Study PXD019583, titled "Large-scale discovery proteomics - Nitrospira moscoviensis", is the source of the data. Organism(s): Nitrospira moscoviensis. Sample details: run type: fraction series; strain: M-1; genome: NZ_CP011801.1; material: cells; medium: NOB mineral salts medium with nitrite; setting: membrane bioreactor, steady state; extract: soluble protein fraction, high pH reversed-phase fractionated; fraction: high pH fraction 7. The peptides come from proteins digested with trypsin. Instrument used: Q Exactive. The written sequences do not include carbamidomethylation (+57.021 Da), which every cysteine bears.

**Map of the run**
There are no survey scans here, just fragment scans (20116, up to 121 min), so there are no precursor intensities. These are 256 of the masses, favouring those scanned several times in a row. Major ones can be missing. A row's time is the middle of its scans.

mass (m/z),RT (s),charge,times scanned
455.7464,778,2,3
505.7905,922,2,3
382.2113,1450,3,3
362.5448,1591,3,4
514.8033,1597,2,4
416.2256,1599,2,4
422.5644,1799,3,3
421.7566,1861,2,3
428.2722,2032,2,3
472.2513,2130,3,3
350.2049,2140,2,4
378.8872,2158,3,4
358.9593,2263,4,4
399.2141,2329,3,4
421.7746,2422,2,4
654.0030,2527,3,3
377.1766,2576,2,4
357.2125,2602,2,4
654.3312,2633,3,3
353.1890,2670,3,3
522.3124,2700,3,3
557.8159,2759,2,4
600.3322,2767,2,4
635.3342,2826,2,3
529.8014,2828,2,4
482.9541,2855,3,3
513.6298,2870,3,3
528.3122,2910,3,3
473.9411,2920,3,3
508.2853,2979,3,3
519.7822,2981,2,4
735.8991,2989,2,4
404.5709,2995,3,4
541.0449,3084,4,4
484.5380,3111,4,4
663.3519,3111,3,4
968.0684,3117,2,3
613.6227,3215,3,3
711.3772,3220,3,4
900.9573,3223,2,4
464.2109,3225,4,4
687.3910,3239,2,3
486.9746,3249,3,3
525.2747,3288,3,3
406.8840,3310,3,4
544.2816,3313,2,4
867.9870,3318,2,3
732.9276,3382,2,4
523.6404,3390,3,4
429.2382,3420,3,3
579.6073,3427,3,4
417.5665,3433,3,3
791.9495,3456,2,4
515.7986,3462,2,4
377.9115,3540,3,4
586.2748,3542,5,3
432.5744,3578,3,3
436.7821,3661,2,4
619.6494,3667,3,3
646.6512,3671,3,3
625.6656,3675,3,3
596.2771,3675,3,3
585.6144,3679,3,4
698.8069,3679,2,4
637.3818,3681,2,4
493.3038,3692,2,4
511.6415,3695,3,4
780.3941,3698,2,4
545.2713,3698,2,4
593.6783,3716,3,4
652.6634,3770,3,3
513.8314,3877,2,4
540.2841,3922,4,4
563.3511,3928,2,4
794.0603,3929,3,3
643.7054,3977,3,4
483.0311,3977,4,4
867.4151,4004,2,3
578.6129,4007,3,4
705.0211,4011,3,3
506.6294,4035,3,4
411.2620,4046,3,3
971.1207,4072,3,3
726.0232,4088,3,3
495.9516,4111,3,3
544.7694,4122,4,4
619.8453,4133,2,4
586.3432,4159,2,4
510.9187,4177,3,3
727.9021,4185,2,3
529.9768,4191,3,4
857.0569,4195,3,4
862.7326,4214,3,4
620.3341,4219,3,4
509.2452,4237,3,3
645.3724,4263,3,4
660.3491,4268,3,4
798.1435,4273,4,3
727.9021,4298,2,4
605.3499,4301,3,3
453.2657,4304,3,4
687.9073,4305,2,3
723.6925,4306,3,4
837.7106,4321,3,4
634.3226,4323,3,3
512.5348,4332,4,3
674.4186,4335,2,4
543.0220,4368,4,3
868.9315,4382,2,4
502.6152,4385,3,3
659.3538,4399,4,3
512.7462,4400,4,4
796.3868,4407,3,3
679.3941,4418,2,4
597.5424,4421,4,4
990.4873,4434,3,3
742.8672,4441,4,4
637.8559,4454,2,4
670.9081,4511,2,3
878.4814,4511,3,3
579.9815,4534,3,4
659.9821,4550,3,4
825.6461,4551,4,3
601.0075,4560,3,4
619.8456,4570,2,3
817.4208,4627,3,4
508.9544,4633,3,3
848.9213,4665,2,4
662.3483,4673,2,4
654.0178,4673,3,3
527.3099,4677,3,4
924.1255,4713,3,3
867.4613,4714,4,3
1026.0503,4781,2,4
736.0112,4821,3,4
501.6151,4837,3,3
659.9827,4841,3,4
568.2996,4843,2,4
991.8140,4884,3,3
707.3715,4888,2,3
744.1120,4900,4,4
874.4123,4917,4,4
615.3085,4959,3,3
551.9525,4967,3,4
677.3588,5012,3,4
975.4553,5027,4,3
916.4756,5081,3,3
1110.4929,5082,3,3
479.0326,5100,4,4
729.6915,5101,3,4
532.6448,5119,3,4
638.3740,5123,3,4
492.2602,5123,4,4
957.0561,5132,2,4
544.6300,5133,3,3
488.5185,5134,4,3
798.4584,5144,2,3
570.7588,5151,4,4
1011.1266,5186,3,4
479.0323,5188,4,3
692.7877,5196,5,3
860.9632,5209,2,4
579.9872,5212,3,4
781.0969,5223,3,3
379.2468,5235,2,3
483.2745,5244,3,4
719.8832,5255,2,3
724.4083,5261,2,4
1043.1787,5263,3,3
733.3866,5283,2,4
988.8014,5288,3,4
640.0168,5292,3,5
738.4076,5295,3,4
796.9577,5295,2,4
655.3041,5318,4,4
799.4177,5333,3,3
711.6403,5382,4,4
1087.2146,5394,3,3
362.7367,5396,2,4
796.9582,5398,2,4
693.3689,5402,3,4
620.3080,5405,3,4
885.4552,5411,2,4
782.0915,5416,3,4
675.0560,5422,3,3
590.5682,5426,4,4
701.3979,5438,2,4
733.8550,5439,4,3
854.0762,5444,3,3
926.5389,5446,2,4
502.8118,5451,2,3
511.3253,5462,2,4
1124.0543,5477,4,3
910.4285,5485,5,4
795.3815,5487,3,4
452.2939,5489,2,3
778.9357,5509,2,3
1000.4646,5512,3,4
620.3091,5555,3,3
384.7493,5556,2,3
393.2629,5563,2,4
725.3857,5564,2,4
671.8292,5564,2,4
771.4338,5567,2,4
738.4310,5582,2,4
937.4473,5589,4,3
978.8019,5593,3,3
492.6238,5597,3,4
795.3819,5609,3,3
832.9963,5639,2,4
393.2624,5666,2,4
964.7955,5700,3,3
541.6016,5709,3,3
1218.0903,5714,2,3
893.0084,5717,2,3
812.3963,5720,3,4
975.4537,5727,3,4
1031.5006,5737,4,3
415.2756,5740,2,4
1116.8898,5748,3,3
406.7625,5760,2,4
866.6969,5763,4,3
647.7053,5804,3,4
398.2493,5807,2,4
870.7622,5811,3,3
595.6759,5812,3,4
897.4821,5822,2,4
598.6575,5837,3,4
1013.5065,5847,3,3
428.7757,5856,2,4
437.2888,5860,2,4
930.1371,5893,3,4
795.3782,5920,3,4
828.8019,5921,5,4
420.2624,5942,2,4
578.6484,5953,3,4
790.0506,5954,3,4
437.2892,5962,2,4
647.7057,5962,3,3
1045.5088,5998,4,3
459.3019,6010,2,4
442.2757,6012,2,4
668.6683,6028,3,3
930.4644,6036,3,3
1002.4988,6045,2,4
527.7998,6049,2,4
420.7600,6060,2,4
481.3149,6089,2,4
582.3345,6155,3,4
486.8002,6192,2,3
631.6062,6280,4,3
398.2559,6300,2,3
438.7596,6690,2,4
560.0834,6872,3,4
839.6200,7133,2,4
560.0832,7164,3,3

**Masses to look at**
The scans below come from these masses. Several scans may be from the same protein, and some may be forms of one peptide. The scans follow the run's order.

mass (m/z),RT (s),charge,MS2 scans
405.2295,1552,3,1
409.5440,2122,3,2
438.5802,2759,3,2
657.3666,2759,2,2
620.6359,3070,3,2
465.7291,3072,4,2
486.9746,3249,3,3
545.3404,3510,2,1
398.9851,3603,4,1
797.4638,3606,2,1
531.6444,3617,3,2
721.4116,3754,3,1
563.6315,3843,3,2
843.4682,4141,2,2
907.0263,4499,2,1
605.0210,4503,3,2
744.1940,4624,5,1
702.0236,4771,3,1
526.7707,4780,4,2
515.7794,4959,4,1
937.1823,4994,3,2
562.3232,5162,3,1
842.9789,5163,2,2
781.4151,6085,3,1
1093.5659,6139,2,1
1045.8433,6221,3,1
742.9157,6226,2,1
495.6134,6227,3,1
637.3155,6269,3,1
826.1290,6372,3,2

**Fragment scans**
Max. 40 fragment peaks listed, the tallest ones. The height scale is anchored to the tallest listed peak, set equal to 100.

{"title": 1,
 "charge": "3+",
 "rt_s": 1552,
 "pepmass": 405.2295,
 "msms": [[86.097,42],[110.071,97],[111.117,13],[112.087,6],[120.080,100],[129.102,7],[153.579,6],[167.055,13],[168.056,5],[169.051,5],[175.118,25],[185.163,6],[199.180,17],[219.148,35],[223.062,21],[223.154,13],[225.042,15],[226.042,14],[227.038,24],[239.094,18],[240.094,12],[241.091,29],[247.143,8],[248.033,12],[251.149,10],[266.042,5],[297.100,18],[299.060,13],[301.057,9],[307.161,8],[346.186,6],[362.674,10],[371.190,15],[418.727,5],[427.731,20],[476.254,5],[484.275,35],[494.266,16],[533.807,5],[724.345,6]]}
Call: FVILGHSERR (0.99)
Fragment assignments: 86.097 imm. L/I, 110.071 imm. H, 112.087 imm. R-NH3, 120.080 imm. F, 175.118 y1, 219.148 a2, 247.143 b2, 362.674 y6-NH3^2, 371.190 y6^2, 418.727 y7-H2O^2, 427.731 y7^2, 484.275 y8^2, 533.807 y9^2, 724.345 y6-NH3

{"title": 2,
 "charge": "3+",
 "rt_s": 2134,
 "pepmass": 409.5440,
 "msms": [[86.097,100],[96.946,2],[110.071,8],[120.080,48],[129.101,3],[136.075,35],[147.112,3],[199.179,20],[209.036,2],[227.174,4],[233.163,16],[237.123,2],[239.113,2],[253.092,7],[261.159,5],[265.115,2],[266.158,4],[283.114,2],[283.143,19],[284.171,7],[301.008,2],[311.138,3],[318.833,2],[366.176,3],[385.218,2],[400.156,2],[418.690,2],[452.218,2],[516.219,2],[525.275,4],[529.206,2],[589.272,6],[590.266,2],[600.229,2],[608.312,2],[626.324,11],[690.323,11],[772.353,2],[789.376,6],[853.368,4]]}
Call: ILFYTGM(ox)THK (0.99)
Fragment assignments: 86.097 imm. L/I, 110.071 imm. H, 120.080 imm. F, 129.101 y1-H2O, 136.075 imm. Y, 147.112 y1, 199.179 a2, 227.174 b2, 233.163 internal LF-CO, 237.123 internal YT-CO, 239.113 internal TH, 261.159 internal LF, 265.115 internal YT, 266.158 y2-H2O, 283.143 internal FY-CO, 284.171 y2, 311.138 internal FY, 385.218 y3, 525.275 y5-CH4SO, 589.272 y5, 626.324 y6-CH4SO, 690.323 y6

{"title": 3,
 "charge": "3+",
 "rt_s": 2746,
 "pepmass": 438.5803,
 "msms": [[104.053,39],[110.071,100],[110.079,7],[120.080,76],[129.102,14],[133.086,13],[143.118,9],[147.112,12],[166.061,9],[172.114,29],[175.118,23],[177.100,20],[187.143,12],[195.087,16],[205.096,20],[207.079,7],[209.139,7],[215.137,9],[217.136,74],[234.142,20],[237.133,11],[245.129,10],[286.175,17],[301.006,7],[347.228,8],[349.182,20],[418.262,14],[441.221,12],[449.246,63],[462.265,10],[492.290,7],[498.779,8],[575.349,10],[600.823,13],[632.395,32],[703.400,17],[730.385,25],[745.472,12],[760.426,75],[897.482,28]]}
Call: IGFVHGQLLSSR (0.99)
Fragment assignments: 110.071 imm. H, 120.080 imm. F, 143.118 a2, 175.118 y1, 177.100 internal GF-CO, 195.087 internal HG, 205.096 internal GF, 209.139 internal VH-CO, 237.133 internal VH, 349.182 y3, 441.221 internal GFVH, 449.246 y8^2, 462.265 y4, 498.779 y9^2, 575.349 y5, 600.823 y11^2, 703.400 y6, 760.426 y7, 897.482 y8

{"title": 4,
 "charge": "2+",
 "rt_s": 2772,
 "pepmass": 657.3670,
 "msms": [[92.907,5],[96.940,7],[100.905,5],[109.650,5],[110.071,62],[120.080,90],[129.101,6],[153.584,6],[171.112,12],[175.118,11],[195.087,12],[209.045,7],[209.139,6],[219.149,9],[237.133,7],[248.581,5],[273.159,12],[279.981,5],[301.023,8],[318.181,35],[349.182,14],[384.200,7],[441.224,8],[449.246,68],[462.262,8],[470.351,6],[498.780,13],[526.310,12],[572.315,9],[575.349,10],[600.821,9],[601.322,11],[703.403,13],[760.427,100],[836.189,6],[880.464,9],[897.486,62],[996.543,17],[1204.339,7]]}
Same neutral mass as scan 3, at another charge and at about the same time. Shared peaks include scan 3's y4, y5, y6, y7, y8, y8^2, y9^2 and y11^2.
Call: IGFVHGQLLSSR (0.99)
Fragment assignments: 110.071 imm. H, 120.080 imm. F, 171.112 b2, 175.118 y1, 195.087 internal HG, 209.139 internal VH-CO, 237.133 internal VH, 318.181 b3, 349.182 y3, 384.200 internal FVH, 441.224 internal GFVH, 449.246 y8^2, 462.262 y4, 498.780 y9^2, 572.315 y10^2, 575.349 y5, 600.821 y11^2, 601.322 y11^2 isotope, 703.403 y6, 760.427 y7, 880.464 y8-NH3, 897.486 y8, 996.543 y9

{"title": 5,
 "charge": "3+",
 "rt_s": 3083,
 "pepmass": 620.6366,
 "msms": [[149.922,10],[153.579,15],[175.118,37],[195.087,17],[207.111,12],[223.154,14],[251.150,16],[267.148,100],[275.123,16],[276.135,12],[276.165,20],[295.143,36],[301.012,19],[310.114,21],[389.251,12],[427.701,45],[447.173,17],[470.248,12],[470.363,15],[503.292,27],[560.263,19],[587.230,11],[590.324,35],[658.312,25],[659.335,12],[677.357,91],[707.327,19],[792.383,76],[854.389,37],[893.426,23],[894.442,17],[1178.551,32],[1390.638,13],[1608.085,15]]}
Call: FFLHHGDLTDSSNLTR (0.99)
Fragment assignments: 175.118 y1, 195.087 internal HG, 223.154 internal LH-CO, 251.150 internal LH, 267.148 a2, 275.123 internal HH, 276.165 y2, 295.143 b2, 310.114 internal HGD, 389.251 y3, 427.701 b7^2, 447.173 internal HHGD, 503.292 y4, 590.324 y5, 658.312 y12^2, 659.335 y6-H2O, 677.357 y6, 792.383 y7, 854.389 b7, 893.426 y8, 1178.551 y11

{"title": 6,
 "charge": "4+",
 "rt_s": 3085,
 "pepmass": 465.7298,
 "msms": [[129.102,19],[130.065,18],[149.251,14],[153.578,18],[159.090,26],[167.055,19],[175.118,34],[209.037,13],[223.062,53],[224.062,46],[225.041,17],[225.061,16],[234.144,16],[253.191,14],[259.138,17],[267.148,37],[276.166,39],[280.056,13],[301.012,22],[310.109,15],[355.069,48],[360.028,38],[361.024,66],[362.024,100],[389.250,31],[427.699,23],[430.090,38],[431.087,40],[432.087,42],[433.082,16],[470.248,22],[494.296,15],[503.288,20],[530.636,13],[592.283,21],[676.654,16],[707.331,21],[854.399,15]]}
Same neutral mass as scan 5, at another charge and at about the same time. Shared peaks include scan 5's b7, b7^2, y1, y2, y3 and y4.
Call: FFLHHGDLTDSSNLTR (0.90)
Fragment assignments: 175.118 y1, 259.138 y2-NH3, 267.148 a2, 276.166 y2, 389.250 y3, 427.699 b7^2, 503.288 y4, 592.283 b10^2, 854.399 b7

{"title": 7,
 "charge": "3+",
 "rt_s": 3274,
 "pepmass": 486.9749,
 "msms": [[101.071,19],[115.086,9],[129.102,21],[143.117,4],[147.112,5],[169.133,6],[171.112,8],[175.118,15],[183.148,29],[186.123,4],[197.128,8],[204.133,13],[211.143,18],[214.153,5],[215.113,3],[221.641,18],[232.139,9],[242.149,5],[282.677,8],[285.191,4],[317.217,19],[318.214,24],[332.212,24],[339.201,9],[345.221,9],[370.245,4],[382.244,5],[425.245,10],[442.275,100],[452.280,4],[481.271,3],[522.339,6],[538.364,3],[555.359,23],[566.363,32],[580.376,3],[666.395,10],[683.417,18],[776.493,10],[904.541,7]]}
Call: LGAKPVPIQIPIGR (0.99)
Fragment assignments: 101.071 imm. Q, 143.117 a2, 169.133 internal PV-CO, 171.112 b2, 175.118 y1, 183.148 internal PI-CO, 197.128 internal PV, 211.143 internal PI, 214.153 a3, 215.113 y2-NH3, 221.641 y4^2, 232.139 y2, 242.149 b3, 332.212 b7^2, 339.201 internal PIQ, 345.221 y3, 370.245 b4, 425.245 y4-NH3, 442.275 y4, 555.359 y5, 566.363 b6, 666.395 y6-NH3, 683.417 y6, 776.493 b8

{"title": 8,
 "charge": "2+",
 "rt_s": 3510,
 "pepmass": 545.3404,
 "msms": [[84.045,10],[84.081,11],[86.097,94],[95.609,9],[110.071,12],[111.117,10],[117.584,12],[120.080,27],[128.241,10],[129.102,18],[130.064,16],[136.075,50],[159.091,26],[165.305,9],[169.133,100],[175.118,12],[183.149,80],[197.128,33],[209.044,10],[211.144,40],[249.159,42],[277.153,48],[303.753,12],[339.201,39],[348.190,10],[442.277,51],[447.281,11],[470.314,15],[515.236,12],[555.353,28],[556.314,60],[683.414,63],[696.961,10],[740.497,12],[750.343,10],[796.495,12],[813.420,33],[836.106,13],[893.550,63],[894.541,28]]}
Against scan 7, the neutral mass is about 369.24 Da lighter. The peaks in common include scan 7's y1, y4, y5 and y6. Moved by the same mass: that scan's b6 to 197.128 (b2 here).
Call: PVPIQIPIGR (0.99)
Fragment assignments: 84.045 imm. Q-NH3, 86.097 imm. L/I, 169.133 a2, 175.118 y1, 183.149 internal PI-CO, 197.128 b2, 211.144 internal PI, 339.201 internal PIQ, 442.277 y4, 447.281 y8^2, 555.353 y5, 683.414 y6, 796.495 y7, 893.550 y8

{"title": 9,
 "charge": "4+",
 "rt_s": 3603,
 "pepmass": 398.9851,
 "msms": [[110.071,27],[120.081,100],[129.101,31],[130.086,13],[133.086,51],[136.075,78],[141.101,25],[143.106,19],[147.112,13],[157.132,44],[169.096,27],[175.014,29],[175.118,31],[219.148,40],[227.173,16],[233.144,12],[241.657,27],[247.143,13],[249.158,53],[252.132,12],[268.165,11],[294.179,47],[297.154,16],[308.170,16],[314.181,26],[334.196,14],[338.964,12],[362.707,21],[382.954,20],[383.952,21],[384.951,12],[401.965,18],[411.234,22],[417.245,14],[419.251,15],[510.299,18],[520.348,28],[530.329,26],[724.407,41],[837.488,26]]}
Call: KGQPVFVLGHLLER (0.99)
Fragment assignments: 110.071 imm. H, 120.081 imm. F, 169.096 b2-NH3, 175.118 y1, 227.173 internal LL, 247.143 b5-NH3^2, 297.154 b3-NH3, 308.170 internal LGH, 314.181 b3, 334.196 y5^2, 362.707 y6^2, 411.234 b4, 417.245 y3, 419.251 y7^2, 510.299 b5, 530.329 y4, 724.407 y6, 837.488 y7

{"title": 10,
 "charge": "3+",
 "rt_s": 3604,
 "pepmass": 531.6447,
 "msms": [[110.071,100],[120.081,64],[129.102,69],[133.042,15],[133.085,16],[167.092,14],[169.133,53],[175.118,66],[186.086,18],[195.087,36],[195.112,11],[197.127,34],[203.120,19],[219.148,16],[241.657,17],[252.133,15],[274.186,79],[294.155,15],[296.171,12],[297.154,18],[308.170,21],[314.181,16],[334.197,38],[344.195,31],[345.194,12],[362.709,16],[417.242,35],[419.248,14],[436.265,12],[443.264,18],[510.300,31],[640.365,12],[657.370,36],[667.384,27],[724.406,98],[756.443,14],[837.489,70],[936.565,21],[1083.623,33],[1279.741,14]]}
The same neutral mass as scan 9, in a different charge state and at about the same time. Recurring here: that scan's b5, y1, y3, y5^2, y6, y6^2, y7 and y7^2.
Call: KGQPVFVLGHLLER (0.99)
Fragment assignments: 110.071 imm. H, 120.081 imm. F, 167.092 internal GH-CO, 169.133 internal PV-CO, 175.118 y1, 186.086 internal GQ, 195.087 internal GH, 197.127 internal PV, 296.171 b3-H2O, 297.154 b3-NH3, 308.170 internal LGH, 314.181 b3, 334.197 y5^2, 344.195 internal PVF, 362.709 y6^2, 417.242 y3, 419.248 y7^2, 443.264 internal PVFV, 510.300 b5, 657.370 b6, 667.384 y5, 724.406 y6, 756.443 b7, 837.489 y7, 936.565 y8, 1083.623 y9, 1279.741 y11

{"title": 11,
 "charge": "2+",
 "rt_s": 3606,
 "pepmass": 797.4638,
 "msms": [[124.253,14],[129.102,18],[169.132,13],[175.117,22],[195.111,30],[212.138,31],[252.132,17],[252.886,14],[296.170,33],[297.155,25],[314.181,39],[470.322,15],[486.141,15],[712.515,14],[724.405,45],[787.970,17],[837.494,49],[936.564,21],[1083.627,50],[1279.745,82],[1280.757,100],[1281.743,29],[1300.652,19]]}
Call: KGQPVFVLGHLLER selected as M+1 (0.90)
Fragment assignments: 175.117 y1, 296.170 b3-H2O, 297.155 b3-NH3, 314.181 b3, 724.405 y6, 787.970 prec-H2O^2, 837.494 y7, 936.564 y8, 1083.627 y9, 1279.745 y11, 1280.757 y11 isotope

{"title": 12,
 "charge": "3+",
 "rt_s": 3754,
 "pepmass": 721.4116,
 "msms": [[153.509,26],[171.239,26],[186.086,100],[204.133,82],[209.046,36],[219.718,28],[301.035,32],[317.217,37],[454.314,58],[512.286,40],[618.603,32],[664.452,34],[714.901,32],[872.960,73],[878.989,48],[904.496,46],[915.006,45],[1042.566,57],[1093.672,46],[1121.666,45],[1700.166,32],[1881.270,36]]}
Call: RLIAPLEGTAVHTSLQSALGK (0.90)
Fragment assignments: 204.133 y2, 317.217 y3, 454.314 b4, 512.286 y10-H2O^2, 664.452 b6, 714.901 b14-H2O^2, 878.989 b17-H2O^2, 904.496 y9, 915.006 b18-NH3^2, 1093.672 a11, 1121.666 b11

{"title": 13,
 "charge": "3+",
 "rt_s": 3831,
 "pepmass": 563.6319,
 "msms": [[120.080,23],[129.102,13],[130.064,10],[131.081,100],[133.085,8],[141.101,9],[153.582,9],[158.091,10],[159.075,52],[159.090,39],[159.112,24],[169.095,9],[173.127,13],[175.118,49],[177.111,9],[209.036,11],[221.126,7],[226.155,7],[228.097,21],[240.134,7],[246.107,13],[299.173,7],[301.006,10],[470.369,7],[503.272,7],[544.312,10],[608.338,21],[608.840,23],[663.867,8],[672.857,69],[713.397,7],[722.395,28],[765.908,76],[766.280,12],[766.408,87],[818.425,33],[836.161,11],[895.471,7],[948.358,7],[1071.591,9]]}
Call: SASVEQLRPAFAAWR (0.99)
Fragment assignments: 120.080 imm. F, 131.081 a2, 141.101 internal PA-CO, 158.091 y1-NH3, 159.075 b2, 159.090 imm. W, 169.095 internal PA, 175.118 y1, 228.097 b3-H2O, 246.107 b3, 503.272 y4, 544.312 y9^2, 608.338 y10^2, 608.840 y10^2 isotope, 672.857 y11^2, 713.397 y12-H2O^2, 722.395 y12^2, 765.908 y13^2, 766.408 y13^2 isotope, 818.425 y7

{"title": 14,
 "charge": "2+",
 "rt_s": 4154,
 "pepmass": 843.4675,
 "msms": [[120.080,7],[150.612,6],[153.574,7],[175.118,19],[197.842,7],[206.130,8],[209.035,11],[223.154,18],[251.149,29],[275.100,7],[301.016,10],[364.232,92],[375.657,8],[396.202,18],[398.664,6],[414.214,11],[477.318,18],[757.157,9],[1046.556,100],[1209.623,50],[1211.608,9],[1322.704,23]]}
Call: LLHLYPQYVAAIER (0.90)
Fragment assignments: 175.118 y1, 223.154 internal LH-CO, 251.149 internal LH, 364.232 b3, 414.214 internal HLY, 477.318 b4, 1046.556 y9, 1209.623 y10, 1322.704 y11

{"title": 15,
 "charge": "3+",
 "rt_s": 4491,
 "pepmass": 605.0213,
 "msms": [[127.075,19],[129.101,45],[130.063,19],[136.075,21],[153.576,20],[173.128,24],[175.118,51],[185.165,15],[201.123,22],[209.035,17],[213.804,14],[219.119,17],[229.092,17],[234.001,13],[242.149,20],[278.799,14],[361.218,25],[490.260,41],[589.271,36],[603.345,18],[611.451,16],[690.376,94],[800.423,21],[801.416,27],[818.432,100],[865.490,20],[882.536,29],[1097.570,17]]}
Call: KLSLIVNNLQSLESVR (0.90)
Fragment assignments: 173.128 internal LS-CO, 175.118 y1, 201.123 internal LS, 229.092 internal NN, 242.149 internal LQ, 361.218 y3, 490.260 y4, 603.345 y5, 690.376 y6, 800.423 y7-H2O, 818.432 y7, 882.536 b8

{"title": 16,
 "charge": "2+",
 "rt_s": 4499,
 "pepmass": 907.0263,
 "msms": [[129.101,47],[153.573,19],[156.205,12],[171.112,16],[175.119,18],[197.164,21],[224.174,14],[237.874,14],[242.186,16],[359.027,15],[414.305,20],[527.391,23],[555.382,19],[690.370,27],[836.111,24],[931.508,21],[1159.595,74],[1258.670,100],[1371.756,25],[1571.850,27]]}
Call: KLSLIVNNLQSLESVR (0.90)
Fragment assignments: 175.119 y1, 224.174 b2-H2O, 242.186 b2, 527.391 a5, 555.382 b5, 690.370 y6, 931.508 y8, 1159.595 y10, 1258.670 y11, 1371.756 y12, 1571.850 y14

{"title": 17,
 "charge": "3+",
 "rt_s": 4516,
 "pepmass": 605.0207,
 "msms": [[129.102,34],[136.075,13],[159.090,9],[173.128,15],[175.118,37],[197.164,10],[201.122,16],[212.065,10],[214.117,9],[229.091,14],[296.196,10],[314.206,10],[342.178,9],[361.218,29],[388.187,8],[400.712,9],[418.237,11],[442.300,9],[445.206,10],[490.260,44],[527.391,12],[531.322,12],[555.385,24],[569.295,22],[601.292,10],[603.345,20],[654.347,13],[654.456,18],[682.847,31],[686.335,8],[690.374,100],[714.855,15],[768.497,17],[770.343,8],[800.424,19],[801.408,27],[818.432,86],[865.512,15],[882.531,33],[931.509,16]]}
Same precursor as scan 15 and at about the same time. Shared peaks include that scan's b8, y1, y3, y4, y5, y6 and y7.
Call: KLSLIVNNLQSLESVR (0.99)
Fragment assignments: 173.128 internal LS-CO, 175.118 y1, 201.122 internal LS, 214.117 internal VN, 229.091 internal NN, 296.196 internal LSL-H2O, 314.206 internal LSL, 342.178 internal NNL, 361.218 y3, 400.712 y7-H2O^2, 442.300 b4, 490.260 y4, 527.391 a5, 555.385 b5, 603.345 y5, 654.456 b6, 690.374 y6, 768.497 b7, 800.424 y7-H2O, 801.408 y7-NH3, 818.432 y7, 865.512 b8-NH3, 882.531 b8, 931.509 y8

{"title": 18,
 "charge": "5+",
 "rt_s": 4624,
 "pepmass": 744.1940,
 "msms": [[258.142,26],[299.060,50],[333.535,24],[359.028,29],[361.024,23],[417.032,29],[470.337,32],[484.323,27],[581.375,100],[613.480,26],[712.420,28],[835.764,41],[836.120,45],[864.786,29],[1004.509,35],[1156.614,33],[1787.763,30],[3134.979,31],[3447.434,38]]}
Call: unidentified

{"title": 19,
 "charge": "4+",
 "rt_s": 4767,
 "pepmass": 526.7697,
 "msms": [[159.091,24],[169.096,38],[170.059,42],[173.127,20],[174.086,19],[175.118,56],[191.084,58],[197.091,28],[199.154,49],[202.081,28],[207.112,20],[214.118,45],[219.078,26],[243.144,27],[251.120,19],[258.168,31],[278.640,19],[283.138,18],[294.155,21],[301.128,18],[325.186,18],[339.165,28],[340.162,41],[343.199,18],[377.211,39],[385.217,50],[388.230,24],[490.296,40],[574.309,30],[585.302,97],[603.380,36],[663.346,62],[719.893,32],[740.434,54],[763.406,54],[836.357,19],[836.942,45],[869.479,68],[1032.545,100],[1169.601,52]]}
Call: VNSMFSLGVHYEHLLTTR (0.99)
Fragment assignments: 174.086 internal NS-CO, 175.118 y1, 191.084 internal SM-CO, 197.091 b2-NH3, 202.081 internal NS, 214.118 b2, 219.078 internal SM, 283.138 b3-H2O, 294.155 internal GVH, 301.128 internal HY, 377.211 y3, 490.296 y4, 585.302 y9^2, 603.380 y5, 663.346 y11^2, 719.893 y12^2, 740.434 y6, 763.406 y13^2, 836.942 y14^2, 869.479 y7, 1032.545 y8, 1169.601 y9

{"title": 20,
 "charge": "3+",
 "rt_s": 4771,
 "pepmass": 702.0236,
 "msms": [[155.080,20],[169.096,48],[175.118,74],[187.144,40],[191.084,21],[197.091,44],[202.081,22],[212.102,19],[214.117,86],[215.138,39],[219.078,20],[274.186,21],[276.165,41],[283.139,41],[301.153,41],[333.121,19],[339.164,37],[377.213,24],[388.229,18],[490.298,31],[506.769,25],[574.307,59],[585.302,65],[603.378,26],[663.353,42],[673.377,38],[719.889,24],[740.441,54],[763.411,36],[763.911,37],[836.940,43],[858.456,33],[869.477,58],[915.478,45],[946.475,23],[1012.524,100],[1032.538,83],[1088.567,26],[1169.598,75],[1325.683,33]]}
The same neutral mass as scan 19, in a different charge state and at about the same time. The peaks in common include that scan's y7, y8, y9, y9^2, y11^2, y12^2, y13^2 and y14^2.
Call: VNSMFSLGVHYEHLLTTR (0.99)
Fragment assignments: 175.118 y1, 187.144 internal LT-CO, 191.084 internal SM-CO, 197.091 b2-NH3, 202.081 internal NS, 214.117 b2, 215.138 internal LT, 219.078 internal SM, 276.165 y2, 283.139 b3-H2O, 301.153 b3, 333.121 internal NSM, 377.213 y3, 490.298 y4, 585.302 y9^2, 603.378 y5, 663.353 y11^2, 719.889 y12^2, 740.441 y6, 763.411 y13^2, 763.911 y13^2 isotope, 836.940 y14^2, 869.477 y7, 1032.538 y8, 1169.598 y9, 1325.683 y11

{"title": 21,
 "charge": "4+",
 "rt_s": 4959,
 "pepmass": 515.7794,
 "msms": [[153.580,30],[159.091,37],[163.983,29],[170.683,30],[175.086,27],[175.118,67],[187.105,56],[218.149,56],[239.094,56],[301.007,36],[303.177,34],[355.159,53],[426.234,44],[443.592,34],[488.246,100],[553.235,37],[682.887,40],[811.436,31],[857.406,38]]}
Call: none found

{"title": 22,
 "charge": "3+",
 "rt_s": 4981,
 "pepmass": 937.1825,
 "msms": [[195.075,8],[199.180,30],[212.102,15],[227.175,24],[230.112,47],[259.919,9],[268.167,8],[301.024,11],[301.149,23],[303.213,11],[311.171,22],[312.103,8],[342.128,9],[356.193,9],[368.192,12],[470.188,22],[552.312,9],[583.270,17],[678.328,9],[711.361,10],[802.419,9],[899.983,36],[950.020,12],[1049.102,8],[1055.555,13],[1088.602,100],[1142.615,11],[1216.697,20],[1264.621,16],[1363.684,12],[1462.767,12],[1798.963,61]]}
Call: LITQAGVQTVPDEQLKPLFESQVIR (0.60)
Fragment assignments: 199.180 a2, 212.102 internal TQ-H2O, 227.175 b2, 230.112 internal TQ, 301.149 internal TQA, 342.128 internal PDE, 356.193 internal QAGV, 470.188 internal PDEQ, 583.270 internal PDEQL, 711.361 internal PDEQLK, 899.983 y15^2, 1055.555 y18-NH3^2, 1088.602 y9, 1216.697 y10, 1798.963 y15

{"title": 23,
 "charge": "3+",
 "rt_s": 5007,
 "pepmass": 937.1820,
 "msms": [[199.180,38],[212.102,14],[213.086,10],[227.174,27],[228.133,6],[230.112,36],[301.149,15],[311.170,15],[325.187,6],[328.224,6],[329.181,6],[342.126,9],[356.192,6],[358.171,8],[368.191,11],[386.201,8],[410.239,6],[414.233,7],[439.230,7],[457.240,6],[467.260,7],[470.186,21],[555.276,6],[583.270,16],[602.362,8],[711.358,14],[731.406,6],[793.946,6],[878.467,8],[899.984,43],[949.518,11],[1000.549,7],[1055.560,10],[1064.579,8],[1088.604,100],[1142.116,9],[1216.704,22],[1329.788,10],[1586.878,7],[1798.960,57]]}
Call: LITQAGVQTVPDEQLKPLFESQVIR (0.99)
Fragment assignments: 199.180 a2, 212.102 internal TQ-H2O, 213.086 internal PD, 227.174 b2, 228.133 internal VQ, 230.112 internal TQ, 301.149 internal TQA, 311.170 internal VQT-H2O, 328.224 b3, 329.181 internal VQT, 342.126 internal PDE, 356.192 internal QAGV, 358.171 internal TQAG, 386.201 internal GVQT, 414.233 internal ITQA, 470.186 internal PDEQ, 583.270 internal PDEQL, 602.362 y5, 731.406 y6, 793.946 y13^2, 878.467 y7, 899.984 y15^2, 949.518 y16^2, 1055.560 y18-NH3^2, 1088.604 y9, 1142.116 y20^2, 1216.704 y10, 1329.788 y11, 1586.878 y13, 1798.960 y15

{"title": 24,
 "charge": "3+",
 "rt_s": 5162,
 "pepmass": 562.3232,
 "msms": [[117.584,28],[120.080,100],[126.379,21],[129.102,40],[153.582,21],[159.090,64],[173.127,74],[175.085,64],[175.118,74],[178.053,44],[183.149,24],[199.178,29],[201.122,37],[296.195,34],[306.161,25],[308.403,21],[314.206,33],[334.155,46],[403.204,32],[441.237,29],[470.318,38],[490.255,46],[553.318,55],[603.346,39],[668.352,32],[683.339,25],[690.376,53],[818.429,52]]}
Against scan 17, this peptide measures about 128.09 Da lighter. Recurring here: scan 17's y1, y4, y5, y6 and y7. Moved by the same mass: scan 17's b4 to 314.206 (b3 here).
Call: LSLIVNNLQSLESVR (0.99)
Fragment assignments: 173.127 a2, 175.118 y1, 201.122 b2, 296.195 b3-H2O, 314.206 b3, 490.255 y4, 603.346 y5, 690.376 y6, 818.429 y7

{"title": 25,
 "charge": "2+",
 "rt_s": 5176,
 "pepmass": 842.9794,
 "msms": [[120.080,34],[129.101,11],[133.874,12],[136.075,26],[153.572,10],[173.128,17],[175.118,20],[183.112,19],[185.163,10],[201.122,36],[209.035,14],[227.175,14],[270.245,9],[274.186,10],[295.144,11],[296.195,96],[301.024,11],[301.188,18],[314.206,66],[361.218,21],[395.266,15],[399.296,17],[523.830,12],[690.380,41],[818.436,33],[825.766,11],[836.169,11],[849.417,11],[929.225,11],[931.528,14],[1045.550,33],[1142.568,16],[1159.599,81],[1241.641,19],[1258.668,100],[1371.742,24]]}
Same neutral mass as scan 24, in a different charge state and at about the same time. Shared peaks include scan 24's b2, b3, y1, y6 and y7.
Call: LSLIVNNLQSLESVR (0.99)
Fragment assignments: 173.128 a2, 175.118 y1, 183.112 b2-H2O, 201.122 b2, 227.175 internal LI, 274.186 y2, 296.195 b3-H2O, 314.206 b3, 361.218 y3, 690.380 y6, 818.436 y7, 1045.550 y9, 1142.568 y10-NH3, 1159.599 y10, 1241.641 y11-NH3, 1258.668 y11, 1371.742 y12

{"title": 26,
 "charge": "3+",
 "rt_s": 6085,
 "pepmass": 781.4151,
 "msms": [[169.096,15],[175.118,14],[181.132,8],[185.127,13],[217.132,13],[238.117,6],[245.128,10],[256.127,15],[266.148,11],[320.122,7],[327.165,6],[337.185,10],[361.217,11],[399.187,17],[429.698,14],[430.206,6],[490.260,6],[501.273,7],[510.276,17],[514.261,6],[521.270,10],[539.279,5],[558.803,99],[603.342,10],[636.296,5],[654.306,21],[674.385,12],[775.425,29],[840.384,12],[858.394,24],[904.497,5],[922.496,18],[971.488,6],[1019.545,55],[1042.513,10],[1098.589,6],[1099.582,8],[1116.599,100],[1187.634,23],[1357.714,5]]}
Call: ALPASPSVDFGIAPPFTALESVR (0.99)
Fragment assignments: 169.096 internal PA, 175.118 y1, 185.127 b2, 217.132 internal PF-CO, 238.117 internal PAS-H2O, 245.128 internal PF, 256.127 internal PAS, 266.148 internal APP, 320.122 internal DFG, 361.217 y3, 399.187 internal PSVD, 490.260 y4, 501.273 y9-H2O^2, 510.276 y9^2, 514.261 internal PPFTA, 539.279 internal PASPSV, 558.803 y10^2, 603.342 y5, 674.385 y6, 775.425 y7, 922.496 y8, 1019.545 y9, 1042.513 b11, 1098.589 y10-H2O, 1116.599 y10, 1187.634 y11

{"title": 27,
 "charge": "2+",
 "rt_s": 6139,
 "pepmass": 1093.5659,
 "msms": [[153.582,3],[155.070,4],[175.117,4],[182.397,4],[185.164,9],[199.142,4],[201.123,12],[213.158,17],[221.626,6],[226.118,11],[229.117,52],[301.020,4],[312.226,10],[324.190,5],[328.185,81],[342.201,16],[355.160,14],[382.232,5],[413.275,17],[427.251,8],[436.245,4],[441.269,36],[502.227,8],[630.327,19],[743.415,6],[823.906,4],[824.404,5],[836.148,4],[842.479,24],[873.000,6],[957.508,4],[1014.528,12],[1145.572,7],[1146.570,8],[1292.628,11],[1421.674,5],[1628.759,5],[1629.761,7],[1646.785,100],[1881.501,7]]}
Call: VEVLVPQEFMGDVIGNLNGR (0.99)
Fragment assignments: 175.117 y1, 185.164 internal VL-CO, 201.123 a2, 213.158 internal VL, 226.118 internal PQ, 229.117 b2, 312.226 internal VLV, 324.190 internal EVL-H2O, 328.185 b3, 342.201 internal EVL, 355.160 internal PQE, 413.275 a4, 441.269 b4, 502.227 internal PQEF, 630.327 y6, 743.415 y7, 823.906 y15^2, 824.404 y15^2 isotope, 842.479 y8, 957.508 y9, 1014.528 y10, 1145.572 y11, 1146.570 y11 isotope, 1292.628 y12, 1421.674 y13, 1628.759 y15-H2O, 1629.761 y15-NH3, 1646.785 y15

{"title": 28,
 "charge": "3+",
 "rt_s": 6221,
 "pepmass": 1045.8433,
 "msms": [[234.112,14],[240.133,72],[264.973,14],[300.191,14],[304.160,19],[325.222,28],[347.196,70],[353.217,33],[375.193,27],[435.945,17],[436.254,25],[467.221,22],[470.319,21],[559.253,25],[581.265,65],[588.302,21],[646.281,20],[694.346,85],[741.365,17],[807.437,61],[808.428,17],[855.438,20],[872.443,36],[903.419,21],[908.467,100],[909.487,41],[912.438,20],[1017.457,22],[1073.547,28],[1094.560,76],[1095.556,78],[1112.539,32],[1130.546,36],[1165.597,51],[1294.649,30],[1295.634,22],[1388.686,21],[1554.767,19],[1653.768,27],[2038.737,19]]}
Call: NGSPGTGM(ox)VSLIPAAITEEEAWTIINYER (0.90)
Fragment assignments: 234.112 y3^2, 240.133 internal PAA, 300.191 internal VSL, 304.160 y2, 353.217 internal IPAA, 467.221 y3, 559.253 internal PGTGM(ox)V, 581.265 y4, 694.346 y5, 807.437 y6, 908.467 y7, 1017.457 b11, 1094.560 y8, 1095.556 y8 isotope, 1112.539 b12-H2O, 1130.546 b12, 1165.597 y9, 1294.649 y10, 1653.768 y13

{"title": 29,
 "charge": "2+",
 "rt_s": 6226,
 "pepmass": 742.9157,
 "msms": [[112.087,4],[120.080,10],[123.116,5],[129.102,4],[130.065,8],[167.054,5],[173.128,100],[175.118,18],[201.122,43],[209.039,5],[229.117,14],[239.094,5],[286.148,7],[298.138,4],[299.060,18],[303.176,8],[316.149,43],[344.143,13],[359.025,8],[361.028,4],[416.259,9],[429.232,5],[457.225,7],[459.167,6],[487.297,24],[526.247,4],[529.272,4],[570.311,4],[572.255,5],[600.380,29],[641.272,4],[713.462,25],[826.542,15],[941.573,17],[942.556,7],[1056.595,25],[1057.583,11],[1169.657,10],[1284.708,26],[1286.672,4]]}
Call: SIDLDDLLLALQR (0.99)
Fragment assignments: 112.087 imm. R-NH3, 173.128 a2, 175.118 y1, 201.122 b2, 229.117 internal ID, 286.148 y2-NH3, 298.138 b3-H2O, 303.176 y2, 316.149 b3, 344.143 internal DLD, 416.259 y3, 429.232 b4, 457.225 internal IDLD, 459.167 internal DLDD, 487.297 y4, 526.247 b5-H2O, 600.380 y5, 641.272 b6-H2O, 713.462 y6, 826.542 y7, 941.573 y8, 1056.595 y9, 1284.708 y11

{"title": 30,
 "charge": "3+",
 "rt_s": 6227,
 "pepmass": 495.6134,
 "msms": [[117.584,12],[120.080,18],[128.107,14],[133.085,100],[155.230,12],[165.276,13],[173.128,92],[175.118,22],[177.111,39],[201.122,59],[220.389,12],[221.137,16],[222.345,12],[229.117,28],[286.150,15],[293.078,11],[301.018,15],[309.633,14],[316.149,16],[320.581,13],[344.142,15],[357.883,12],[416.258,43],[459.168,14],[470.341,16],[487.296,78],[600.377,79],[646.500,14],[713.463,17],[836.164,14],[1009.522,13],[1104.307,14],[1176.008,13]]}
Same neutral mass as scan 29, in a different charge state and at about the same time. Shared peaks include scan 29's b2, b3, y1, y3, y4, y5 and y6.
Call: SIDLDDLLLALQR (0.99)
Fragment assignments: 173.128 a2, 175.118 y1, 201.122 b2, 229.117 internal ID, 286.150 y2-NH3, 316.149 b3, 344.142 internal DLD, 416.258 y3, 459.168 internal DLDD, 487.296 y4, 600.377 y5, 713.463 y6

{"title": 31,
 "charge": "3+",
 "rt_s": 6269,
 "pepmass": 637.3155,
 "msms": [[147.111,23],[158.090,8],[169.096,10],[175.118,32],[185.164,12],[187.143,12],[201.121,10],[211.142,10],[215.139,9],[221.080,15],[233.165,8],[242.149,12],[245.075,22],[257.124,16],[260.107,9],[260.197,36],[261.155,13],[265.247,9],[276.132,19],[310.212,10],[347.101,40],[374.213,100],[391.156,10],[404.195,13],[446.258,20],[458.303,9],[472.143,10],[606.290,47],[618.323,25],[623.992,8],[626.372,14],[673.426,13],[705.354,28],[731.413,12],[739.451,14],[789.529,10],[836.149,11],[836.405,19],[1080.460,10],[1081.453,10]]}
Call: ITFQQLVDEMVCADLK (0.99)
Fragment assignments: 147.111 y1, 187.143 a2, 215.139 b2, 260.197 y2, 347.101 internal CAD, 404.195 internal FQQ, 446.258 y4, 606.290 y5, 618.323 b5, 705.354 y6, 731.413 b6, 836.405 y7, 1080.460 y9

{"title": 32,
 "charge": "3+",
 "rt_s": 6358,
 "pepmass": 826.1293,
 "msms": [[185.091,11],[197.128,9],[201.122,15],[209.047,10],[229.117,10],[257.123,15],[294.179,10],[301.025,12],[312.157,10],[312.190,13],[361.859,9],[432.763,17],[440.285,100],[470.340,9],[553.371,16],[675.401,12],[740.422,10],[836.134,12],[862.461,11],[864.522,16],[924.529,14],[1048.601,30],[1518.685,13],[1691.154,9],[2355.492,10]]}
Call: GVQQLLDAVVEYLPSPVDIPPVK (0.60)
Fragment assignments: 185.091 internal PS, 197.128 internal PV, 201.122 internal LD-CO, 229.117 internal LD, 257.123 internal QQ, 294.179 internal PPV, 312.157 internal PVD, 432.763 y8^2, 440.285 y4, 553.371 y5, 864.522 y8, 924.529 b9, 1048.601 y10

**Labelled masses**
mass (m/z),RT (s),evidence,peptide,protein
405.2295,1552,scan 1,FVILGHSERR,tpiA
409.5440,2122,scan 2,ILFYTGM(ox)THK,fusA
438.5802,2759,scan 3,IGFVHGQLLSSR,Uncharacterized protein (A0A0K2G9Z6)
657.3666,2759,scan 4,IGFVHGQLLSSR,Uncharacterized protein (A0A0K2G9Z6)
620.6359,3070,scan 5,FFLHHGDLTDSSNLTR,gmd
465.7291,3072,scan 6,FFLHHGDLTDSSNLTR,gmd
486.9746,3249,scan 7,LGAKPVPIQIPIGR,fusA
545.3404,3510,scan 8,PVPIQIPIGR,fusA
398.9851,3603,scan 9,KGQPVFVLGHLLER,Uncharacterized protein (A0A0K2GC31)
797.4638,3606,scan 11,KGQPVFVLGHLLER selected as M+1,Uncharacterized protein (A0A0K2GC31)
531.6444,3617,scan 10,KGQPVFVLGHLLER,Uncharacterized protein (A0A0K2GC31)
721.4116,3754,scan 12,RLIAPLEGTAVHTSLQSALGK,Putative Transcriptional regulator (A0A0K2GAP2)
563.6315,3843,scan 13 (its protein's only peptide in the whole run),SASVEQLRPAFAAWR,folC (rests on one peptide)
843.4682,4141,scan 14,LLHLYPQYVAAIER,DUF86 domain-containing protein (A0A0K2GEW4)
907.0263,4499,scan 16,KLSLIVNNLQSLESVR,DUF86 domain-containing protein (A0A0K2GEW4)
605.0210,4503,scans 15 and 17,KLSLIVNNLQSLESVR,DUF86 domain-containing protein (A0A0K2GEW4)
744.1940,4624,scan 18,unknown,-
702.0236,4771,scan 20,VNSMFSLGVHYEHLLTTR,Uncharacterized protein (A0A0K2G9Z6)
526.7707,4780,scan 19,VNSMFSLGVHYEHLLTTR,Uncharacterized protein (A0A0K2G9Z6)
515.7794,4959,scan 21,unknown,-
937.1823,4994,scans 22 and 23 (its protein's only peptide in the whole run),LITQAGVQTVPDEQLKPLFESQVIR,"Putative Proteasome, beta subunit (A0A0K2G8F0) (rests on one peptide)"
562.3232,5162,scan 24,LSLIVNNLQSLESVR,DUF86 domain-containing protein (A0A0K2GEW4)
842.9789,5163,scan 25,LSLIVNNLQSLESVR,DUF86 domain-containing protein (A0A0K2GEW4)
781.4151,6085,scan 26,ALPASPSVDFGIAPPFTALESVR,tpiA
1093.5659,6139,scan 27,VEVLVPQEFMGDVIGNLNGR,fusA
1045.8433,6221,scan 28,NGSPGTGM(ox)VSLIPAAITEEEAWTIINYER,Putative Monoheme cytochrome c (A0A0K2GHH6)
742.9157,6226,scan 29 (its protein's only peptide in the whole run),SIDLDDLLLALQR,atoC (rests on one peptide)
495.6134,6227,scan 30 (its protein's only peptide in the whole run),SIDLDDLLLALQR,atoC (rests on one peptide)
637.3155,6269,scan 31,ITFQQLVDEMVCADLK,gmd
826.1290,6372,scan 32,GVQQLLDAVVEYLPSPVDIPPVK (uncertain),"fusA, if the peptide is right"

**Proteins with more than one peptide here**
- Scans 1 and 26: 2 peptides of Triosephosphate isomerase (tpiA, A0A0K2G987). These scans cover residues 29-51 and 91-100 of its 258 residues.
- Scans 2, 7, 8 and 27: 4 peptides of Elongation factor G (fusA, A0A0K2G9I2). These scans cover residues 30-39, 155-168 and 607-626 of its 693 residues. Scan 32 may belong here too.
- Scans 3, 4, 19 and 20: 2 peptides of Uncharacterized protein (NITMOv2_1266, A0A0K2G9Z6). These scans cover residues 147-158 and 253-270 of its 322 residues.
- Scans 5, 6 and 31: 2 peptides of GDP-mannose 4,6-dehydratase (gmd, A0A0K2GG40). These scans cover residues 60-75 and 328-343 of its 363 residues.
- Scans 14, 15, 16, 17, 24 and 25: 3 peptides of DUF86 domain-containing protein (NITMOv2_2742, A0A0K2GEW4). These scans cover residues 12-27 and 124-137 of its 146 residues.